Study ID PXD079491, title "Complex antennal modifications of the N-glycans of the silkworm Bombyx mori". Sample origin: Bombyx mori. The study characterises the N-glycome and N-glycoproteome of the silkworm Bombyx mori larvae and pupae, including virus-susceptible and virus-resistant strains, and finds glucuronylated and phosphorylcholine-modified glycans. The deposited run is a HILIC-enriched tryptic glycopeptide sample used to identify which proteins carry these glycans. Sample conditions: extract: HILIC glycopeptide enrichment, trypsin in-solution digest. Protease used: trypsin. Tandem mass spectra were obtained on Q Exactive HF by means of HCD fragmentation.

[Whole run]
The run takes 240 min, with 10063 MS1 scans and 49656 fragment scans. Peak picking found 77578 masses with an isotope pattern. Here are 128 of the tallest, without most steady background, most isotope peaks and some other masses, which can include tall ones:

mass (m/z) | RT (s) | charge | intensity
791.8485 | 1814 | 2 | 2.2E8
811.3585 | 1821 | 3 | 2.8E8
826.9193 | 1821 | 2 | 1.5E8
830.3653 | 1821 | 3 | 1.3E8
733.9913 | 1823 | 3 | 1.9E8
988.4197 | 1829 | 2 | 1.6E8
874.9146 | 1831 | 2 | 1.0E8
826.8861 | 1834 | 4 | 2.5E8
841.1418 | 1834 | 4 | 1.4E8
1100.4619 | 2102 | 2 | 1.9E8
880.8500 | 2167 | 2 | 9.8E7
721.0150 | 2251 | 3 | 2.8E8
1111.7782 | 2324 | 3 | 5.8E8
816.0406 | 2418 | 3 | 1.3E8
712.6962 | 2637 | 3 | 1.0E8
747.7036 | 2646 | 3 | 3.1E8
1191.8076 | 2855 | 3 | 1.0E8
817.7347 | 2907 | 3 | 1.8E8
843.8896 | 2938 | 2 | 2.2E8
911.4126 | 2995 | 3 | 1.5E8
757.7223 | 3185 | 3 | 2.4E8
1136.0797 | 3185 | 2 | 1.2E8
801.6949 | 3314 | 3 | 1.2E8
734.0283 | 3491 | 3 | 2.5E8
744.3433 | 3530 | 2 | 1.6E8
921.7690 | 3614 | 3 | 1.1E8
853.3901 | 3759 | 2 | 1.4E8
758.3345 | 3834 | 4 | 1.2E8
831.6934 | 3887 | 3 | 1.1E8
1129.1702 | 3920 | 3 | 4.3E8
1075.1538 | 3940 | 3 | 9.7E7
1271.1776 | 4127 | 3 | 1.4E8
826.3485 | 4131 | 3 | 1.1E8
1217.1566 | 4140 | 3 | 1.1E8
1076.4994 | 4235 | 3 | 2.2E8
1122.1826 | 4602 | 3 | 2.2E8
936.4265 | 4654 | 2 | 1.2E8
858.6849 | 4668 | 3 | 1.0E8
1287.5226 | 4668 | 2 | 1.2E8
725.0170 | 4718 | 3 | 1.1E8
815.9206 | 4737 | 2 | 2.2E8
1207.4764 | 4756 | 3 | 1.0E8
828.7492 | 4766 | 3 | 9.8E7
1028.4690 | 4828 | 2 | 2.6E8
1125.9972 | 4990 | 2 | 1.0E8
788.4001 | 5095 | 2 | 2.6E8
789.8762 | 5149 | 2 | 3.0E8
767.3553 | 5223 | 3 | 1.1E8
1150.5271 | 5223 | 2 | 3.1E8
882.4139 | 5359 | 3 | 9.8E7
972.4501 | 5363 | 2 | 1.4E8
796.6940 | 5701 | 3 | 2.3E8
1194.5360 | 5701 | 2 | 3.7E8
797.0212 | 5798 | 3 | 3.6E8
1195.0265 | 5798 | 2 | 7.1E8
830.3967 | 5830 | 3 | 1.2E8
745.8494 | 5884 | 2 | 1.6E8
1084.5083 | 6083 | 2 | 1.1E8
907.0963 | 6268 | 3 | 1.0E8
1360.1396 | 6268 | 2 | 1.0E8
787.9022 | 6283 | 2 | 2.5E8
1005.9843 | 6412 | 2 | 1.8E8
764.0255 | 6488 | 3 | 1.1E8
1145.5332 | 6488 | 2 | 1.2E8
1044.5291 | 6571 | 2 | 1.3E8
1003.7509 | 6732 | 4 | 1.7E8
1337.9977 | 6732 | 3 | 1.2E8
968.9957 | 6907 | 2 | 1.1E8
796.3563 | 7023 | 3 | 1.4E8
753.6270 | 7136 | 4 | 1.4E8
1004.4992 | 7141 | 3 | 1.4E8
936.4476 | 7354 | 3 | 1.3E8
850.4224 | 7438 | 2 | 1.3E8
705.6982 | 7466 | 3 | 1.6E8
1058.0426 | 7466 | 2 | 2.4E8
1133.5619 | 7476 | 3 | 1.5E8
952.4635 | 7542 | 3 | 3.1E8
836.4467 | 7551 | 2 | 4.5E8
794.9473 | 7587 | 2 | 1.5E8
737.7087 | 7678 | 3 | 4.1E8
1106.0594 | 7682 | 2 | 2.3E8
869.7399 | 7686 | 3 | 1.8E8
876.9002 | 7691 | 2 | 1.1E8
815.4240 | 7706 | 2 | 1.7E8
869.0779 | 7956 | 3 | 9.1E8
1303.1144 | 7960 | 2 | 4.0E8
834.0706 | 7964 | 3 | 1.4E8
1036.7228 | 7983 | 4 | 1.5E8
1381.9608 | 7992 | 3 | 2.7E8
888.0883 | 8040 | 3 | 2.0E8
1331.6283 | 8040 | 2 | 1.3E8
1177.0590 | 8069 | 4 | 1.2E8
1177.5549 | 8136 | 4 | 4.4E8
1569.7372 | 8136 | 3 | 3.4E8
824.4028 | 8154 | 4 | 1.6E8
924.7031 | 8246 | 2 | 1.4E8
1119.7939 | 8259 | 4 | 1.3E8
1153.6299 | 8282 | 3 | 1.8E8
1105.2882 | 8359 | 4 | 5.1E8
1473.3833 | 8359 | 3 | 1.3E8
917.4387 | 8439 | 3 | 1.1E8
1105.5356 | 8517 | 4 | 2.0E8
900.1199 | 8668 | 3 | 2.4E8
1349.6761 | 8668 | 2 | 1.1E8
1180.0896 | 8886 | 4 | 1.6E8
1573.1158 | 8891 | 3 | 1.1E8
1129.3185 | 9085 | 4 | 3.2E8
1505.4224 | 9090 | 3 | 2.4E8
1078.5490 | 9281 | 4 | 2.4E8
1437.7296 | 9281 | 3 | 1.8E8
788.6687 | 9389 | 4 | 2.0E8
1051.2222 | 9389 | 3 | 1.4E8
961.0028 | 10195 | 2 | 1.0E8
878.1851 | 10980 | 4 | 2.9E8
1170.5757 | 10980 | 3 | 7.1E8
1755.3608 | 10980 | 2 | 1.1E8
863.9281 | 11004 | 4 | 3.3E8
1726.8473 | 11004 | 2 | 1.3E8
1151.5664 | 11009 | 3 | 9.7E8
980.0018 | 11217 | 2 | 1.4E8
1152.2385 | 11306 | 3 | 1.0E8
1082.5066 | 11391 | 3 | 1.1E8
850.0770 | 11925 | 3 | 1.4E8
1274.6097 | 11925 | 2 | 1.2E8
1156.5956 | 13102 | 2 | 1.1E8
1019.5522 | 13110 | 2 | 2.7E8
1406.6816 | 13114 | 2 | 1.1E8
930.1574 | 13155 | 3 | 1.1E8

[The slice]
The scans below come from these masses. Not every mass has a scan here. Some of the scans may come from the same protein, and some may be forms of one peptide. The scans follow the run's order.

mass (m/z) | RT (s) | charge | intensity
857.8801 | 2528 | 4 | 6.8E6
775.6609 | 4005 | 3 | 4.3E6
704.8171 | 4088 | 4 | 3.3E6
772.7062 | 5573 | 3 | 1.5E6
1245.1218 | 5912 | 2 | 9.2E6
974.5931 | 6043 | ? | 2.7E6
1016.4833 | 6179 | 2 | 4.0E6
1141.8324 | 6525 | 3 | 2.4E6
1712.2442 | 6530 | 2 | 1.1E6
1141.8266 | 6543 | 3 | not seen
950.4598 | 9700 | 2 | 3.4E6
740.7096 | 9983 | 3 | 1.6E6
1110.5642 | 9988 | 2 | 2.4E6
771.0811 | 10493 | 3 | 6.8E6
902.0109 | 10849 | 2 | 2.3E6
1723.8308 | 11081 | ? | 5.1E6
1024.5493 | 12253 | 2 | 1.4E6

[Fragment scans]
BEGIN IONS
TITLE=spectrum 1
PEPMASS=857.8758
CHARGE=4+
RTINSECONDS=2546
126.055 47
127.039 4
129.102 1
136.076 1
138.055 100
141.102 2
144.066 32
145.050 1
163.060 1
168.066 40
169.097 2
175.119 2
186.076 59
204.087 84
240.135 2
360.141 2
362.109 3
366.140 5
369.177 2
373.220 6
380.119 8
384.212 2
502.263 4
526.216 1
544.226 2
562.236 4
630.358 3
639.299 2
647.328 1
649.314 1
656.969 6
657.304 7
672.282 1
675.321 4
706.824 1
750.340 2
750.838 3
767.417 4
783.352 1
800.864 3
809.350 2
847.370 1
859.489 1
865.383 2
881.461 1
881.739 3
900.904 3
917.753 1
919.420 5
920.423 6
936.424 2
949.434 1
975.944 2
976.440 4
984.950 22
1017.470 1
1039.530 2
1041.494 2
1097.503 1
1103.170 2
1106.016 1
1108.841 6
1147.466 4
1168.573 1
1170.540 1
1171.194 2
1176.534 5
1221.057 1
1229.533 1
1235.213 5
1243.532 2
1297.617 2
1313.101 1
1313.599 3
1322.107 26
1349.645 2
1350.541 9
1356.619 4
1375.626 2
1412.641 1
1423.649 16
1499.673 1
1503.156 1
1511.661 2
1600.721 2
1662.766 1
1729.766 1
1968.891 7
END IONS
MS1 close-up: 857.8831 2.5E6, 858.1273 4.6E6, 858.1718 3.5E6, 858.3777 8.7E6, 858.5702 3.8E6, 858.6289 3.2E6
Top hit: unknown

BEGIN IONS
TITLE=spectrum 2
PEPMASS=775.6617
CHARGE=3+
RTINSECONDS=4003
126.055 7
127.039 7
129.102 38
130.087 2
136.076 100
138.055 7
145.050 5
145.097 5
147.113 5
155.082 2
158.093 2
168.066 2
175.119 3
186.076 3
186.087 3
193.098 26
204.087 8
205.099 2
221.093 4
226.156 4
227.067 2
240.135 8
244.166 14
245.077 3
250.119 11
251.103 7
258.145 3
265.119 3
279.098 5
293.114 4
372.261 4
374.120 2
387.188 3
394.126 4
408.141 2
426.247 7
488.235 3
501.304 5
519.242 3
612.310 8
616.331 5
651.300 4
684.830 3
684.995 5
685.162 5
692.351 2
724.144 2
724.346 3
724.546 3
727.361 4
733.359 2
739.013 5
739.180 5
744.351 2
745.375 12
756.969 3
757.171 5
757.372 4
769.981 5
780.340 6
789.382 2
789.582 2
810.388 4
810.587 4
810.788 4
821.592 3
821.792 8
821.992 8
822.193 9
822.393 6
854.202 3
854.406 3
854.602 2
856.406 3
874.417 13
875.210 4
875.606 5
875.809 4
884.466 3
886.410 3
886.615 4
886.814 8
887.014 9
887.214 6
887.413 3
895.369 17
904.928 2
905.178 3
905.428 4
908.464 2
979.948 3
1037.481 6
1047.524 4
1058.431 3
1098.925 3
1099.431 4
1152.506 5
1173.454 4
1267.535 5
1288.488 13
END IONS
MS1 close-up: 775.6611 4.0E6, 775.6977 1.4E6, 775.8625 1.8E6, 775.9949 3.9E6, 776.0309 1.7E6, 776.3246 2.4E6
Top hit: KEETYEDYDDYEEDEKPK (firm, 99%)
Source protein: DNA topoisomerase I (A0A8R2RAT2)
Fragment assignments:
147.11,y1 +K
244.17,y2 +P
372.26,y3 +K
501.30,y4 +E
616.33,y5 +D
745.38,y6 +E
874.42,y7 +E
1037.48,y8 +Y
519.24,y8²⁺
1152.51,y9 +D
1267.54,y10 +D
258.15,b2 +KE
387.19,b3 +E
488.24,b4 +T
651.30,b5 +Y
780.34,b6 +E
895.37,b7 +D
1058.43,b8 +Y
1173.45,b9 +D
1288.49,b10 +D
129.10,y1-H2O
130.09,y1-NH3
226.16,y2-H2O
727.36,y6-H2O
856.41,y7-H2O
240.14,b2-H2O
769.98,precursor-NH3³⁺
227.07,internal ED-H2O
245.08,internal ED
251.10,internal DY-CO
265.12,internal TY
279.10,internal DY
293.11,internal YE
374.12,internal EED
394.13,internal DYD
408.14,internal YED
136.08,imm(Y)

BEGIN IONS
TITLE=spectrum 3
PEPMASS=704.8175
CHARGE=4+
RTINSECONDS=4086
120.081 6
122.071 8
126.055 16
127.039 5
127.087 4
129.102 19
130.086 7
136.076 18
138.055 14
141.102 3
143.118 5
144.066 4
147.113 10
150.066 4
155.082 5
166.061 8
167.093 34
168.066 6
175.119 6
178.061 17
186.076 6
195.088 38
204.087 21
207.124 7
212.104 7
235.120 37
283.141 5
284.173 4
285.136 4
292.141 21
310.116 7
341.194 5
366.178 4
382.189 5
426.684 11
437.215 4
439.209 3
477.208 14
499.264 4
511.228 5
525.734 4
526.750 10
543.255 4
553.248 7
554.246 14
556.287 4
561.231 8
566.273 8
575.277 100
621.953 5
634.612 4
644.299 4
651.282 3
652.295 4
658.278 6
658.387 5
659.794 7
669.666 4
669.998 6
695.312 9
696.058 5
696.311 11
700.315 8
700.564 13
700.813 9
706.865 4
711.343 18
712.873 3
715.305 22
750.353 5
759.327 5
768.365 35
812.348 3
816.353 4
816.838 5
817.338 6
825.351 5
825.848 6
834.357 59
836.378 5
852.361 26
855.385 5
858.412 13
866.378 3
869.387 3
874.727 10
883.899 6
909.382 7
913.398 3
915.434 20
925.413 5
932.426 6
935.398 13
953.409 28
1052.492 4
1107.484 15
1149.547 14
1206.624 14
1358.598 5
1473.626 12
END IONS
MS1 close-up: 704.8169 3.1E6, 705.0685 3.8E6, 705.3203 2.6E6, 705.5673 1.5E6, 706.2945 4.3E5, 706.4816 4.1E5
Top hit: unknown

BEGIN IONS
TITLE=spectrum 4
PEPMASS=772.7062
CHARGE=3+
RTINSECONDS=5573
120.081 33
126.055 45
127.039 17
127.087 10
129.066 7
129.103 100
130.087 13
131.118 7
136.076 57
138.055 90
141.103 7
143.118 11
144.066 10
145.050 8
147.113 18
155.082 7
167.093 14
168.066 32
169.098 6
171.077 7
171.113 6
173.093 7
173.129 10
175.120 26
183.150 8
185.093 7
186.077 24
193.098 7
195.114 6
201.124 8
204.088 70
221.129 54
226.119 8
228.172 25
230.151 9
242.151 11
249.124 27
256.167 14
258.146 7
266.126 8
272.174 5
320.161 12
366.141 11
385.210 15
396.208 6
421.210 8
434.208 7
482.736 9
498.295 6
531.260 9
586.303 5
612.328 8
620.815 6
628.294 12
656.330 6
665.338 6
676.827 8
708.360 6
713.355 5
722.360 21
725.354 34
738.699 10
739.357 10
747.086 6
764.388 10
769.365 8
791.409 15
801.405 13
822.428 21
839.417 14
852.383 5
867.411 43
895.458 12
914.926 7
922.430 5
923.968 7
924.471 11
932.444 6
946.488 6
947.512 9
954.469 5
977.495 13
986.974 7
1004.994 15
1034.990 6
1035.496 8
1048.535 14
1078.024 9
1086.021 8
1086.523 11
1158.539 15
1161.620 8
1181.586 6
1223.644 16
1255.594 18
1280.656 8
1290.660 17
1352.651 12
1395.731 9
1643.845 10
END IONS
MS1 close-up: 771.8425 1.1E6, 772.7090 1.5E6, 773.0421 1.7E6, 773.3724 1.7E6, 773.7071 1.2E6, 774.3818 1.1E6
Top hit: GGRPNEQQPPPPEMPSWQQR (good, 90%)
Source protein: Protein FAM98A (A0A8R2R9G0)
Fragment assignments:
175.12,y1 +R
801.41,y6
932.44,y7 +M
1158.54,y9 +PE
1352.65,y11 +PP
676.83,y11²⁺
725.35,y12²⁺ +P
739.36,b7
867.41,b8 +Q
434.21,b8²⁺
482.74,b9²⁺ +P
531.26,b10²⁺ +P
839.42,a8

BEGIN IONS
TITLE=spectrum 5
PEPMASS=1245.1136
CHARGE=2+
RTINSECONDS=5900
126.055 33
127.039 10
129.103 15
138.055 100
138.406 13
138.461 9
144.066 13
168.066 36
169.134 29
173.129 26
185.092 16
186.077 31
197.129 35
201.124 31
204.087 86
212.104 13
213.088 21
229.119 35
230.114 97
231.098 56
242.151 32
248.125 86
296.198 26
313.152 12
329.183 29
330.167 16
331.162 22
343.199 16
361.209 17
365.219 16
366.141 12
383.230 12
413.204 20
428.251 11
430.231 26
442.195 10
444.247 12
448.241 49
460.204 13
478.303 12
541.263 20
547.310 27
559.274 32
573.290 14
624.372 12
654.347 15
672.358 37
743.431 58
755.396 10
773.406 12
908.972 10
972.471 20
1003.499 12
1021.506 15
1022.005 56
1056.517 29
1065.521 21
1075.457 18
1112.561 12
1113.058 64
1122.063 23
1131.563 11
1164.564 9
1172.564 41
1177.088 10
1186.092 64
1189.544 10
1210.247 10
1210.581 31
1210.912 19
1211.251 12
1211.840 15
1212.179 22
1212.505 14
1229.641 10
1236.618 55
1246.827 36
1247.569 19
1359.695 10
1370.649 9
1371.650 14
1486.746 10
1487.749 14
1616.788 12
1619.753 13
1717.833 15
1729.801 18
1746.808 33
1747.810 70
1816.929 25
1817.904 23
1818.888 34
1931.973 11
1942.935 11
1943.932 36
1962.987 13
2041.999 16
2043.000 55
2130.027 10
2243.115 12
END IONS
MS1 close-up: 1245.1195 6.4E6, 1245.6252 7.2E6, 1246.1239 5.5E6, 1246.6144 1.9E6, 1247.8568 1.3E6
Top hit: unknown

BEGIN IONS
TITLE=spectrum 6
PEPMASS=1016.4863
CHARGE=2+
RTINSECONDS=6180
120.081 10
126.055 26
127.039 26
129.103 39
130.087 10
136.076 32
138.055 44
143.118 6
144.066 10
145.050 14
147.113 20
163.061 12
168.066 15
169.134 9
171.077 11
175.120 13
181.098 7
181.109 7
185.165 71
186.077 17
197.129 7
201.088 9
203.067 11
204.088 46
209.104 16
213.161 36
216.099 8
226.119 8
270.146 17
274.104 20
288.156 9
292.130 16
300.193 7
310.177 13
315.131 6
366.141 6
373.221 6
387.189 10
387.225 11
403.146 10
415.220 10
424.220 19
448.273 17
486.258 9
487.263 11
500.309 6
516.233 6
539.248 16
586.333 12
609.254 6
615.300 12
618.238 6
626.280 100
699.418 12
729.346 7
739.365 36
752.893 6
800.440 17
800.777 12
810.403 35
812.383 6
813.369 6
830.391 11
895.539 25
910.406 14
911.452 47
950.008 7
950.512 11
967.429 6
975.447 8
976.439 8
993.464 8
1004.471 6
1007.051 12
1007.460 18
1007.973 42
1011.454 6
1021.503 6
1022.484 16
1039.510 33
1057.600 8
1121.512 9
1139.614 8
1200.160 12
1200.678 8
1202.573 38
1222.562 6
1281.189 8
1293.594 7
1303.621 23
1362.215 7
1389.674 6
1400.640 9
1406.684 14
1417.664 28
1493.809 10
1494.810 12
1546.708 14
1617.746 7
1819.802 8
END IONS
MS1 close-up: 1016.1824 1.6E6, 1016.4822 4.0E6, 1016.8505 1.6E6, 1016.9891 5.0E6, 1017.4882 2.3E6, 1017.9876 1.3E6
Top hit: LVSDAENTYQTAISDNYK (firm, 99%)
Source protein: F-actin-capping protein subunit alpha (101738938, A0A8R2ALE2)
Fragment assignments:
147.11,y1 +K
310.18,y2 +Y
424.22,y3 +N
539.25,y4 +D
626.28,y5 +S
739.37,y6 +I
810.40,y7 +A
911.45,y8 +T
1039.51,y9 +Q
1202.57,y10 +Y
1303.62,y11 +T
1417.66,y12 +N
1546.71,y13 +E
1617.75,y14 +A
1819.80,y16 +SD
910.41,y16²⁺
213.16,b2 +LV
300.19,b3 +S
415.22,b4 +D
486.26,b5 +A
615.30,b6 +E
729.35,b7 +N
830.39,b8 +T
993.46,b9 +Y
1121.51,b10 +Q
1222.56,b11 +T
1293.59,b12 +A
1406.68,b13 +I
129.10,y1-H2O
130.09,y1-NH3
609.25,y5-NH3
1021.50,y9-H2O
1022.48,y9-NH3
1400.64,y12-NH3
812.38,b8-H2O
813.37,b8-NH3
975.45,b9-H2O
185.17,a2
387.23,a4
1007.97,precursor-NH3²⁺
201.09,internal AE
203.07,internal SD
216.10,internal NT
274.10,internal SDA
292.13,internal YQ
315.13,internal AEN
387.19,internal AISD
403.15,internal SDAE
136.08,imm(Y)

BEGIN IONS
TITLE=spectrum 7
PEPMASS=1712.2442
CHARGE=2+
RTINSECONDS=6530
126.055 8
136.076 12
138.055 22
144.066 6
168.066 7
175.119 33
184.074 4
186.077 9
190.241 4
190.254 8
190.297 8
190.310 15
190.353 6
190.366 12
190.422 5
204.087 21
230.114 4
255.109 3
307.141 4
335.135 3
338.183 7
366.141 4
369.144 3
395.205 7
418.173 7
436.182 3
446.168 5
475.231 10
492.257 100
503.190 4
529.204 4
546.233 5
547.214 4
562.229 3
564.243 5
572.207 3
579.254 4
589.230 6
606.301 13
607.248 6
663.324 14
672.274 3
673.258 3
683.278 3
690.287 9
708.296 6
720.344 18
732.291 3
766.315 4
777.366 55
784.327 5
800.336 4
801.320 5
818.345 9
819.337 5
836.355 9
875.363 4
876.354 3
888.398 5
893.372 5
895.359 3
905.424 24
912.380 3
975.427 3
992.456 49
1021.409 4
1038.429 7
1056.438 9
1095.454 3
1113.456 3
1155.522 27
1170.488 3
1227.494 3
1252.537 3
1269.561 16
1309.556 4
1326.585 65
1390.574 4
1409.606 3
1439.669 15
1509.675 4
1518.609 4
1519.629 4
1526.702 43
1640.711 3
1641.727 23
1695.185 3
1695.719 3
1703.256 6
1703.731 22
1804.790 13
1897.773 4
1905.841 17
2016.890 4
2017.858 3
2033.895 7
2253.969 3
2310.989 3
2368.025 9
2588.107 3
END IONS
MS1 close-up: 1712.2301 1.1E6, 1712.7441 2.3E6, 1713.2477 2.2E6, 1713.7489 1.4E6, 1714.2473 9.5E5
Top hit: GSQGGGYTQGYGGGYQTYDSLGNYSQGGGNPGYR (firm, 99%)
Source protein: Protein FAM98A (A0A8R2R9G0)
Fragment assignments:
175.12,y1 +R
338.18,y2 +Y
395.21,y3 +G
492.26,y4 +P
606.30,y5 +N
663.32,y6 +G
720.34,y7 +G
777.37,y8 +G
905.42,y9 +Q
992.46,y10 +S
1155.52,y11 +Y
1269.56,y12 +N
1326.59,y13 +G
1439.67,y14 +L
1526.70,y15 +S
1641.73,y16 +D
1804.79,y17 +Y
1905.84,y18 +T
2033.90,y19 +Q
2253.97,y21 +GY
2310.99,y22 +G
2368.03,y23 +G
2588.11,y25 +GY
607.25,b7
708.30,b8 +T
836.36,b9 +Q
893.37,b10 +G
1056.44,b11 +Y
1113.46,b12 +G
1170.49,b13 +G
1227.49,b14 +G
1390.57,b15 +Y
1897.77,b19
475.23,y4-NH3
888.40,y9-NH3
975.43,y10-NH3
1252.54,y12-NH3
1309.56,y13-NH3
1509.68,y15-NH3
2016.89,y19-NH3
255.11,b3-H2O
690.29,b8-H2O
818.35,b9-H2O
875.36,b10-H2O
876.35,b10-NH3
1038.43,b11-H2O
1095.45,b12-H2O
579.25,a7
1703.73,precursor-NH3²⁺
230.11,internal TQ
335.14,internal GNY
436.18,internal YSQG
136.08,imm(Y)

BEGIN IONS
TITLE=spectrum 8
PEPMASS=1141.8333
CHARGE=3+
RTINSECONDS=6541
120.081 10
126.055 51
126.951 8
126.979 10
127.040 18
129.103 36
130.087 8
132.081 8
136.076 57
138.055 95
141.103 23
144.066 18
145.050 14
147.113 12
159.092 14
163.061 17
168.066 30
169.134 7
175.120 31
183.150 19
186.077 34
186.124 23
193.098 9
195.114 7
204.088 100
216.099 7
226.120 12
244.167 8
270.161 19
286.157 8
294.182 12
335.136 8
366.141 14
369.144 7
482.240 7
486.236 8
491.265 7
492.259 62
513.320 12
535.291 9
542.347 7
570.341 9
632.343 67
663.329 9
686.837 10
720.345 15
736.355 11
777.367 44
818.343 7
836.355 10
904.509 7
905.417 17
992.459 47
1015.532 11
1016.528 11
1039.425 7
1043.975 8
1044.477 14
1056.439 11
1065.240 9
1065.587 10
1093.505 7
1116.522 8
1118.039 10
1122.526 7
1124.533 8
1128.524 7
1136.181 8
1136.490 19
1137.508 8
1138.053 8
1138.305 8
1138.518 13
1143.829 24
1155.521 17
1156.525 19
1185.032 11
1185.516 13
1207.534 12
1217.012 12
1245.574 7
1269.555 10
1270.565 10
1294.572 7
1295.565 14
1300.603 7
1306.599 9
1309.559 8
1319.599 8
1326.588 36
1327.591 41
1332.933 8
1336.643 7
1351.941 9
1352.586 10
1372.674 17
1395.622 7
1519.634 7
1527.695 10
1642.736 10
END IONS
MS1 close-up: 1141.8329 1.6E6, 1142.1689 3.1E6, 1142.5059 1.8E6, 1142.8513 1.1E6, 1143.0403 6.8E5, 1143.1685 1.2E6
Same neutral mass as scan 7, at another charge and at about the same time. The peaks in common include scan 7's y6, y7, y8, y9, y10, y11, y12 and y13.
Top hit: GSQGGGYTQGYGGGYQTYDSLGNYSQGGGNPGYR (good, 90%)
Source protein: Protein FAM98A (A0A8R2R9G0)
Fragment assignments:
175.12,y1 +R
492.26,y4 +PGY
663.33,y6 +GN
720.35,y7 +G
777.37,y8 +G
905.42,y9 +Q
992.46,y10 +S
1155.52,y11 +Y
1269.56,y12 +N
1326.59,y13 +G
1294.57,y25²⁺
836.36,b9
1056.44,b11 +GY
1137.51,y11-H2O
1309.56,y13-NH3
818.34,b9-H2O
1039.43,b11-NH3
335.14,internal GNY
136.08,imm(Y)
1156.53,y11 iso1
1270.57,y12 iso1
1327.59,y13 iso1

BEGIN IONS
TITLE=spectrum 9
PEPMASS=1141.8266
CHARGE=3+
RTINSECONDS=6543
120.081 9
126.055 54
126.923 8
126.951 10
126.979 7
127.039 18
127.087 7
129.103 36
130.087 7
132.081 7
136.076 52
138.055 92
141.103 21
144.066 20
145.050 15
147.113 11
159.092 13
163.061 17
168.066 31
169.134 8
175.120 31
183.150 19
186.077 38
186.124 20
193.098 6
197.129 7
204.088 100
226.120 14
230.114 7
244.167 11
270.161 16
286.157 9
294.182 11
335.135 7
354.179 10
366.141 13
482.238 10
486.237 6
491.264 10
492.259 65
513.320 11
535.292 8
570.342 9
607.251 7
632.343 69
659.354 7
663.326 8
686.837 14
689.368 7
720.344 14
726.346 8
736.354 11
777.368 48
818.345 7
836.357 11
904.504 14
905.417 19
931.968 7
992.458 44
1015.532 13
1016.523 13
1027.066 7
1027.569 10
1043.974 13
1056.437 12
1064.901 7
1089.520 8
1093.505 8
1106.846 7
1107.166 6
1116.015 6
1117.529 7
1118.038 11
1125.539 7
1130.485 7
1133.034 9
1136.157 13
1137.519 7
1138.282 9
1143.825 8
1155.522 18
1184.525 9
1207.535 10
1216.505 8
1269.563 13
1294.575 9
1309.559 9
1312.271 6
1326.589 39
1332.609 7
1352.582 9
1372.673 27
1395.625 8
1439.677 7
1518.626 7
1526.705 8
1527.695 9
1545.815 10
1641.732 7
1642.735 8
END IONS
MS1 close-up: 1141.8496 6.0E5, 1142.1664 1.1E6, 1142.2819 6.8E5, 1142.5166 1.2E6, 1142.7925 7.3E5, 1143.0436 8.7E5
Same neutral mass as scan 7, at another charge and at about the same time. Shared peaks include scan 7's y9, y10, y11, y12, y13, y14, y15 and y16.
Top hit: GSQGGGYTQGYGGGYQTYDSLGNYSQGGGNPGYR (firm, 99%)
Source protein: Protein FAM98A (A0A8R2R9G0)
Fragment assignments:
175.12,y1 +R
492.26,y4 +PGY
663.33,y6 +GN
720.34,y7 +G
777.37,y8 +G
905.42,y9 +Q
992.46,y10 +S
1155.52,y11 +Y
1269.56,y12 +N
1326.59,y13 +G
1439.68,y14 +L
1526.71,y15 +S
1641.73,y16 +D
1184.53,y23²⁺
1294.58,y25²⁺ +GY
607.25,b7
836.36,b9 +TQ
1056.44,b11 +GY
1518.63,b16
1137.52,y11-H2O
1309.56,y13-NH3
818.35,b9-H2O
1136.16,precursor-NH3³⁺
335.14,internal GNY
136.08,imm(Y)
1642.74,y16 iso1

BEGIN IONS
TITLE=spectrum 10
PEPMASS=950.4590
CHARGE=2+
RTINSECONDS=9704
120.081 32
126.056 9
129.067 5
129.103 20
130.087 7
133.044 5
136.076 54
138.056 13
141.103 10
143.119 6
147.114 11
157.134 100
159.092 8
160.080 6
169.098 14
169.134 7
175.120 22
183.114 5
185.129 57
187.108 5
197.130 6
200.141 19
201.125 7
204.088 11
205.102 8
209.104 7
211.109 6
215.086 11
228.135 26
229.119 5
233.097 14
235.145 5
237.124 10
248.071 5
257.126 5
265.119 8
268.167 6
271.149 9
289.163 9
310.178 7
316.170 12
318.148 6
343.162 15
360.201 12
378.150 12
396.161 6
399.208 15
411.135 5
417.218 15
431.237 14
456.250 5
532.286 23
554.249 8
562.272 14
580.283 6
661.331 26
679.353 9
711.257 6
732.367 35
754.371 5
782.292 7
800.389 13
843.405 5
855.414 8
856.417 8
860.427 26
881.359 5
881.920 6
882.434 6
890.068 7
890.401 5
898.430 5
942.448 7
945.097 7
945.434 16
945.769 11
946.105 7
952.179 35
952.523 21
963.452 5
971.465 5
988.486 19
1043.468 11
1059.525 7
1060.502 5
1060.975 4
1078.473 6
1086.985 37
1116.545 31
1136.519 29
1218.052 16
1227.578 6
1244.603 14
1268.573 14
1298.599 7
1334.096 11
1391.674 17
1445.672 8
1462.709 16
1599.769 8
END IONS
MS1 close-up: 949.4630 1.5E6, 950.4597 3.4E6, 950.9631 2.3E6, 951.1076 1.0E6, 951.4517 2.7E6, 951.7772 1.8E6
Top hit: NLDLFNNDVTSIEDYK (firm, 99%)
Source protein: Acidic leucine-rich nuclear phosphoprotein 32 family member A (A0A8R2G6X4)
Fragment assignments:
147.11,y1 +K
310.18,y2 +Y
554.25,y4 +ED
754.37,y6 +SI
855.41,y7 +T
228.14,b2 +NL
343.16,b3 +D
456.25,b4 +L
129.10,y1-H2O
130.09,y1-NH3
211.11,b2-NH3
200.14,a2
120.08,imm(F)
136.08,imm(Y)
856.42,y7 iso1
Probable second peptide in the scan: AIMTYVSC(cam)YYHAFQGAQQAETAANR [z=3] - y1 175.12, b2 185.13, y2 289.16, b3 316.17, y3 360.20, b4 417.22, y4 431.24, y5 532.29, b5 580.28, y6 661.33, b6 679.35, y7 732.37, y8 860.43, y9 988.49, y10 1059.53, y11 1116.55, y12 1244.60, y13 1391.67, y14 1462.71, y15 1599.77

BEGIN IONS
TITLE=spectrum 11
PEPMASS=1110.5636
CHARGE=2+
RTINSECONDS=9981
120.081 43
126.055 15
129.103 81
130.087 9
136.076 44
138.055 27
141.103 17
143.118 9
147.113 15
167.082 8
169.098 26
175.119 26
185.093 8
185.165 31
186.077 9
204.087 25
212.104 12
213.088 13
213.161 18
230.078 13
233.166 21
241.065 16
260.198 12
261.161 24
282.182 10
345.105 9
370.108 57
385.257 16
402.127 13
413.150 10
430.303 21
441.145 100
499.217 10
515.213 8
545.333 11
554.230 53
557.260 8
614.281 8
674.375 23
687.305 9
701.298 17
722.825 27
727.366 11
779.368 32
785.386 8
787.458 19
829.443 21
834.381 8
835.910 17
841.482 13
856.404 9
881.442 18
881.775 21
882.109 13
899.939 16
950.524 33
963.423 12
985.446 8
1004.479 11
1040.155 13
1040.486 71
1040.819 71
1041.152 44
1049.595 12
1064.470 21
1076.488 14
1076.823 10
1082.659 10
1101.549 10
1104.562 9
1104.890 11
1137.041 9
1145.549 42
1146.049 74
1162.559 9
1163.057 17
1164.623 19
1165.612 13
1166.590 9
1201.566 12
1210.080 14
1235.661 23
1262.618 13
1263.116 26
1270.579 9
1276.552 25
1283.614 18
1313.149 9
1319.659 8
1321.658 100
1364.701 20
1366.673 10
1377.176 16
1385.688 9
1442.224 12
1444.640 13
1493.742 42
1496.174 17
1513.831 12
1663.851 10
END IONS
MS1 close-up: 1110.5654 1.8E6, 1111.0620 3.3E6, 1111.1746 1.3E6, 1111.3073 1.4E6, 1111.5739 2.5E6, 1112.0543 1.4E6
Top hit: IVNDDGIEEADVYIEDGIIK (firm, 99%)
Source protein: dihydropyrimidinase (A0A8R2C6F0)
Fragment assignments:
147.11,y1 +K
260.20,y2 +I
430.30,y4 +GI
545.33,y5 +D
674.38,y6 +E
787.46,y7 +I
950.52,y8 +Y
1049.60,y9 +V
1164.62,y10 +D
1235.66,y11 +A
1364.70,y12 +E
1493.74,y13 +E
1663.85,y15 +GI
1004.48,y18²⁺ +NDD
213.16,b2 +IV
557.26,b5 +NDD
614.28,b6 +G
727.37,b7 +I
856.40,b8 +E
985.45,b9 +E
1270.58,b12 +ADV
129.10,y1-H2O
130.09,y1-NH3
185.17,a2
1101.55,precursor-H2O²⁺
345.11,internal NDD
402.13,internal NDDG
136.08,imm(Y)

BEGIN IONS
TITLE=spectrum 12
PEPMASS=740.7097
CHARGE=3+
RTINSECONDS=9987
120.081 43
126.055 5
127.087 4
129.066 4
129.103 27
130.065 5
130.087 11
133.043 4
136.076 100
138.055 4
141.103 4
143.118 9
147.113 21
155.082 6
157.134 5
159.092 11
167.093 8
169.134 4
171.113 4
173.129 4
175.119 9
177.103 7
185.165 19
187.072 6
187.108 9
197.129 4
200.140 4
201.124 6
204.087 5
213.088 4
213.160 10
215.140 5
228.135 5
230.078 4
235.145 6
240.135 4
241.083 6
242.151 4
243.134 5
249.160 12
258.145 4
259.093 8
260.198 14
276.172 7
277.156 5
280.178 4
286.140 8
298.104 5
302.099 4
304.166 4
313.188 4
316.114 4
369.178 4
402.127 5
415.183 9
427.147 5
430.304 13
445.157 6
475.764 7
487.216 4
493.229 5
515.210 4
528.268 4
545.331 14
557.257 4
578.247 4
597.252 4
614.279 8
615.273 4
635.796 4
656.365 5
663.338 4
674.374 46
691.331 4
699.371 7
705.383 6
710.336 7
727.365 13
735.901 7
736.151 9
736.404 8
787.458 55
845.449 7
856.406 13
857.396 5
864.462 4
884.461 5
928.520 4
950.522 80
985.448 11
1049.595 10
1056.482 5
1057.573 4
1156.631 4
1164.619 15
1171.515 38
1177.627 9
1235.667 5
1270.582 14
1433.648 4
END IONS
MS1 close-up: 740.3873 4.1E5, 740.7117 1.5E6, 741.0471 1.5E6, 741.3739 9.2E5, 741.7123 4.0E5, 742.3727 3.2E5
Same neutral mass as scan 11, in a different charge state and at about the same time. Recurring here: that scan's y2, y4, y5, y6, y7, y8, y9 and y10.
Top hit: IVNDDGIEEADVYIEDGIIK (firm, 99%)
Source protein: dihydropyrimidinase (A0A8R2C6F0)
Fragment assignments:
147.11,y1 +K
260.20,y2 +I
430.30,y4 +GI
545.33,y5 +D
674.37,y6 +E
787.46,y7 +I
950.52,y8 +Y
475.76,y8²⁺
1049.60,y9 +V
1164.62,y10 +D
213.16,b2 +IV
557.26,b5 +NDD
614.28,b6 +G
727.37,b7 +I
856.41,b8 +E
985.45,b9 +E
1056.48,b10 +A
1171.52,b11 +D
1270.58,b12 +V
1433.65,b13 +Y
129.10,y1-H2O
130.09,y1-NH3
656.37,y6-H2O
597.25,b6-NH3
710.34,b7-NH3
185.17,a2
699.37,a7
143.12,internal GI-CO
171.11,internal GI
187.07,internal AD
215.14,internal IE-CO
230.08,internal ND
241.08,internal EE-H2O
243.13,internal IE
249.16,internal YI-CO
259.09,internal EE
277.16,internal YI
286.14,internal DGI
298.10,internal EAD-H2O
302.10,internal EDG
316.11,internal EAD
402.13,internal NDDG
415.18,internal DGIE
445.16,internal EEAD
136.08,imm(Y)

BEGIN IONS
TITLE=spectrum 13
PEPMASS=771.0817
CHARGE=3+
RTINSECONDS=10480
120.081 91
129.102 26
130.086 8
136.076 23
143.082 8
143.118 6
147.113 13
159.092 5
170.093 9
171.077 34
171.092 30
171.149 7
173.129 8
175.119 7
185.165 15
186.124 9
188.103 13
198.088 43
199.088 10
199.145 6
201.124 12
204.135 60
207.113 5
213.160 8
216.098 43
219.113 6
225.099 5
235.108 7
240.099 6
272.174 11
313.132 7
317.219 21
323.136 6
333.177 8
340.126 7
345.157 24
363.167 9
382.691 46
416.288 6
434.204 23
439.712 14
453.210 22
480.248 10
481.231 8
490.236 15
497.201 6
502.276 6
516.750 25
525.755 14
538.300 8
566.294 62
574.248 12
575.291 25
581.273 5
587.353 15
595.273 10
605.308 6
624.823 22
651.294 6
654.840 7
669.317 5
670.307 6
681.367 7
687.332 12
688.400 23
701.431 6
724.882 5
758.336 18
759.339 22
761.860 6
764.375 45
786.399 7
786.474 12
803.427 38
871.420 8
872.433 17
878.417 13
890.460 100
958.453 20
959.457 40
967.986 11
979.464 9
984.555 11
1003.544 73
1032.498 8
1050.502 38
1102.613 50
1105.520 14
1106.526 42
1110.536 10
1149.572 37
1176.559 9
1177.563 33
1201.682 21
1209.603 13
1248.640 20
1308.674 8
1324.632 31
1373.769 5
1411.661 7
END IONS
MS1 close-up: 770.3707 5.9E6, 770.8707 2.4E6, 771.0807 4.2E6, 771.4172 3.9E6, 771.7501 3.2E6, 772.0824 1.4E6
Top hit: SLC(cam)GQDHIIKGVSVNISTASPK (tentative, 60%)
Source protein: TAR DNA-binding protein 43 (RBP2, Q1HDZ2), if the peptide is right
Fragment assignments:
147.11,y1 +K
1003.54,y10
502.28,y10²⁺
1102.61,y11 +V
201.12,b2 +SL
1209.60,b11
605.31,b11²⁺
1308.67,b12 +V
654.84,b12²⁺
129.10,y1-H2O
130.09,y1-NH3
173.13,a2

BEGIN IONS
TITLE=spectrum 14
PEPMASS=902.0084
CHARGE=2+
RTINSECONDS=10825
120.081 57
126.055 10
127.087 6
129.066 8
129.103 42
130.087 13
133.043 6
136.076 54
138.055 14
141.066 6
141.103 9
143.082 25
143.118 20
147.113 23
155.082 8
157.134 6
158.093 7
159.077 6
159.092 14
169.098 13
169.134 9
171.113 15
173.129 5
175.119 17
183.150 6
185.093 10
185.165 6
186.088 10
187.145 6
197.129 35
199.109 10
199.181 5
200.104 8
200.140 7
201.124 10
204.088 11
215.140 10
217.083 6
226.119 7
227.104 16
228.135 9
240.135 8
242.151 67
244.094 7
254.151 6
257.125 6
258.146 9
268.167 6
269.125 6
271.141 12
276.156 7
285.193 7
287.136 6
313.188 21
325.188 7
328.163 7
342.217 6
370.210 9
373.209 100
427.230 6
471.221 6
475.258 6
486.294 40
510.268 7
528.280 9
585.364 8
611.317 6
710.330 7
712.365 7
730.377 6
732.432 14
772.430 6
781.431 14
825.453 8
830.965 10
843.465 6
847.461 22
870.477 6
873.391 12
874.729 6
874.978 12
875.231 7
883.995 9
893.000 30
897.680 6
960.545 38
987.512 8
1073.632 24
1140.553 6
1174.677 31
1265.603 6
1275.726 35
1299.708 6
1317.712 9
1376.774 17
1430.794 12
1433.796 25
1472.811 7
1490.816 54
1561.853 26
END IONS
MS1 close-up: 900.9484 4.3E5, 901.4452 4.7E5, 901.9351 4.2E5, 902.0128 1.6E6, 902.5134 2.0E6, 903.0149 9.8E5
Top hit: AAVAGGTTTIIDFVLPEK (firm, 99%)
Source protein: dihydropyrimidinase (A0A8R2C6F0)
Fragment assignments:
147.11,y1 +K
276.16,y2 +E
373.21,y3 +P
486.29,y4 +L
585.36,y5 +V
732.43,y6 +F
847.46,y7 +D
960.55,y8 +I
1073.63,y9 +I
1174.68,y10 +T
1275.73,y11 +T
1376.77,y12 +T
1433.80,y13 +G
1490.82,y14 +G
1561.85,y15 +A
781.43,y15²⁺
830.97,y16²⁺ +V
143.08,b2 +AA
242.15,b3 +V
313.19,b4 +A
370.21,b5 +G
427.23,b6 +G
528.28,b7 +T
730.38,b9 +TT
843.47,b10 +I
1317.71,b14
1430.79,b15 +L
129.10,y1-H2O
130.09,y1-NH3
258.15,y2-H2O
1472.81,y14-H2O
772.43,y15-H2O²⁺
510.27,b7-H2O
611.32,b8-H2O
712.37,b9-H2O
825.45,b10-H2O
1299.71,b14-H2O
285.19,a4
342.22,a5
893.00,precursor-H2O²⁺
129.07,internal AG
141.07,internal GT-H2O
143.12,internal AV-CO
159.08,internal GT
171.11,internal AV
186.09,internal AGG
187.15,internal TI-CO
197.13,internal TI-H2O
199.11,internal PE-CO
215.14,internal TI
227.10,internal PE
228.14,internal VAG
287.14,internal AGGT
475.26,internal IDFV
120.08,imm(F)

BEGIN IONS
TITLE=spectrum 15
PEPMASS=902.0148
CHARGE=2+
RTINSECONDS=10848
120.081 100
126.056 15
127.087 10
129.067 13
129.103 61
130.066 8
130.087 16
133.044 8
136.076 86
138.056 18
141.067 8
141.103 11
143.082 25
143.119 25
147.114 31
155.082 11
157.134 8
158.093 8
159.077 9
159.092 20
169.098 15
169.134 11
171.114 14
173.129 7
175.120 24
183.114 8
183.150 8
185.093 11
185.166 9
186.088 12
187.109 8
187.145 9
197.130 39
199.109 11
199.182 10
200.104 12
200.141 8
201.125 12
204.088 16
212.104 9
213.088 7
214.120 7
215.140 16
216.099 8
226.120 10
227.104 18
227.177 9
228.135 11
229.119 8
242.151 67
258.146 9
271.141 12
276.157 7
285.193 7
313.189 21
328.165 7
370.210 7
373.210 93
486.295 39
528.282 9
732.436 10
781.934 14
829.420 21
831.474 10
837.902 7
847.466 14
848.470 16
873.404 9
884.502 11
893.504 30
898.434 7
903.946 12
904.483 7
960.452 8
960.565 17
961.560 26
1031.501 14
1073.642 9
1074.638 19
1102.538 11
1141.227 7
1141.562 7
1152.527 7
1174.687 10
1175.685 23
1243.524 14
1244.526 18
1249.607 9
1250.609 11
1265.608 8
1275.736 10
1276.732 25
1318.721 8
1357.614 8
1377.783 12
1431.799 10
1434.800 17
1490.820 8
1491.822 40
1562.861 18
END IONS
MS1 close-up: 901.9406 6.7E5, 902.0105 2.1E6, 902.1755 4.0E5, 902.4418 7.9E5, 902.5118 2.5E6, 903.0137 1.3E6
The same precursor as scan 14 and at about the same time. Shared peaks include that scan's y2, y3, y4, y6, y7, y10, y11 and y14.
Top hit: AAVAGGTTTIIDFVLPEK (firm, 99%)
Source protein: dihydropyrimidinase (A0A8R2C6F0)
Fragment assignments:
147.11,y1 +K
276.16,y2 +E
373.21,y3 +P
486.30,y4 +L
732.44,y6 +FV
847.47,y7 +D
1174.69,y10 +TII
1275.74,y11 +T
1490.82,y14 +GGT
143.08,b2 +AA
242.15,b3 +V
313.19,b4 +A
370.21,b5 +G
528.28,b7 +GT
129.10,y1-H2O
130.09,y1-NH3
258.15,y2-H2O
285.19,a4
186.09,internal AGG
216.10,internal GGT
228.14,internal VAG
120.08,imm(F)

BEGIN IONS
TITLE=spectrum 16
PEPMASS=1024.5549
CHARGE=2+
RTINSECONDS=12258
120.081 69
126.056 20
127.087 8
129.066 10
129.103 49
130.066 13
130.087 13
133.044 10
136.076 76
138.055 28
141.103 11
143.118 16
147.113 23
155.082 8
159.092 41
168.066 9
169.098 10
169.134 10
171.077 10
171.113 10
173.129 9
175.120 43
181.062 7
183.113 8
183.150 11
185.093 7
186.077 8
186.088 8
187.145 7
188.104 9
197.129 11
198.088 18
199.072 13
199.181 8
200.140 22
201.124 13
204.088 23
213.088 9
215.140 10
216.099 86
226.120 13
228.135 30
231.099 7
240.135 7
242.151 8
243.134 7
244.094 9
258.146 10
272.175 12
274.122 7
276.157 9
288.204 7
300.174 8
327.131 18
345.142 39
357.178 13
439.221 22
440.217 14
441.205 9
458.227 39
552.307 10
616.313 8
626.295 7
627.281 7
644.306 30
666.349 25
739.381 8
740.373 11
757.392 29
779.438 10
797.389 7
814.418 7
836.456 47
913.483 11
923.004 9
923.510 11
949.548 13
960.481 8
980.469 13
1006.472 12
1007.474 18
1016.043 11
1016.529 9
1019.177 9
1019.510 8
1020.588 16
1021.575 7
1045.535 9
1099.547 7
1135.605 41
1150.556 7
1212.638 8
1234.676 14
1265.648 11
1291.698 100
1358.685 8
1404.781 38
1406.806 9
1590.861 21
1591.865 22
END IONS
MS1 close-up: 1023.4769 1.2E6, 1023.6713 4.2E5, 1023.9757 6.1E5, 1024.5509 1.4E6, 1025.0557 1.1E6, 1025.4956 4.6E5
Top hit: NTELWLGVDALGLNIYEK (firm, 99%)
Source protein: Moesin/ezrin/radixin homolog 1 (A0A8R1WN82)
Fragment assignments:
147.11,y1 +K
276.16,y2 +E
439.22,y3 +Y
552.31,y4 +I
666.35,y5 +N
779.44,y6 +L
836.46,y7 +G
949.55,y8 +L
1135.61,y10 +DA
1234.68,y11 +V
1291.70,y12 +G
1404.78,y13 +L
1590.86,y14 +W
216.10,b2 +NT
345.14,b3 +E
458.23,b4 +L
644.31,b5 +W
757.39,b6 +L
814.42,b7 +G
913.48,b8 +V
1099.55,b10 +DA
1212.64,b11 +L
129.10,y1-H2O
130.09,y1-NH3
258.15,y2-H2O
198.09,b2-H2O
199.07,b2-NH3
327.13,b3-H2O
440.22,b4-H2O
441.21,b4-NH3
626.30,b5-H2O
627.28,b5-NH3
739.38,b6-H2O
740.37,b6-NH3
797.39,b7-NH3
1591.87,b15-H2O
188.10,a2
616.31,a5
143.12,internal LG-CO
171.11,internal LG
200.14,internal LN-CO
213.09,internal TE-H2O
215.14,internal EL-CO
228.14,internal LN
231.10,internal TE
242.15,internal ALG
243.13,internal EL
272.18,internal LW-CO
300.17,internal LW
357.18,internal DALG
136.08,imm(Y)
159.09,imm(W)

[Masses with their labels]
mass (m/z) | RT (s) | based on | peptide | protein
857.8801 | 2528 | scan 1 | unknown | -
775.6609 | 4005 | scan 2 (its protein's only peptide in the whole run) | KEETYEDYDDYEEDEKPK | DNA topoisomerase I (A0A8R2RAT2) (rests on one peptide)
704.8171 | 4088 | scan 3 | unknown | -
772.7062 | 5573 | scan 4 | GGRPNEQQPPPPEMPSWQQR | Protein FAM98A (A0A8R2R9G0)
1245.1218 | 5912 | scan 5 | unknown | -
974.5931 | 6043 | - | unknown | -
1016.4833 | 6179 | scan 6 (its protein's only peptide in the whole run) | LVSDAENTYQTAISDNYK | F-actin-capping protein subunit alpha (A0A8R2ALE2) (rests on one peptide)
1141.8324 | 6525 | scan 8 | GSQGGGYTQGYGGGYQTYDSLGNYSQGGGNPGYR | Protein FAM98A (A0A8R2R9G0)
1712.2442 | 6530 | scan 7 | GSQGGGYTQGYGGGYQTYDSLGNYSQGGGNPGYR | Protein FAM98A (A0A8R2R9G0)
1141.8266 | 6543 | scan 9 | GSQGGGYTQGYGGGYQTYDSLGNYSQGGGNPGYR | Protein FAM98A (A0A8R2R9G0)
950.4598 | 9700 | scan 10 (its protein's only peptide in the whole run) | NLDLFNNDVTSIEDYK | Acidic leucine-rich nuclear phosphoprotein 32 family member A (A0A8R2G6X4) (rests on one peptide)
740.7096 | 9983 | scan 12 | IVNDDGIEEADVYIEDGIIK | dihydropyrimidinase (A0A8R2C6F0)
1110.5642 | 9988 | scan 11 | IVNDDGIEEADVYIEDGIIK | dihydropyrimidinase (A0A8R2C6F0)
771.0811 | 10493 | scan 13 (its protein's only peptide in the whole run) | SLC(cam)GQDHIIKGVSVNISTASPK (uncertain) | RBP2, if the peptide is right (rests on one peptide)
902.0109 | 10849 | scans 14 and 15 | AAVAGGTTTIIDFVLPEK | dihydropyrimidinase (A0A8R2C6F0)
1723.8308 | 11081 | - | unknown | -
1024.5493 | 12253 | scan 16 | NTELWLGVDALGLNIYEK | Moesin/ezrin/radixin homolog 1 (A0A8R1WN82)

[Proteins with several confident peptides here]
- Scans 4, 7, 8 and 9: 2 peptides of Protein FAM98A (A0A8R2R9G0). These scans cover residues 305-324 and 469-502 of its 521 residues.
- Scans 11, 12, 14 and 15: 2 peptides of dihydropyrimidinase (A0A8R2C6F0). These scans cover residues 29-48 and 100-117 of its 586 residues.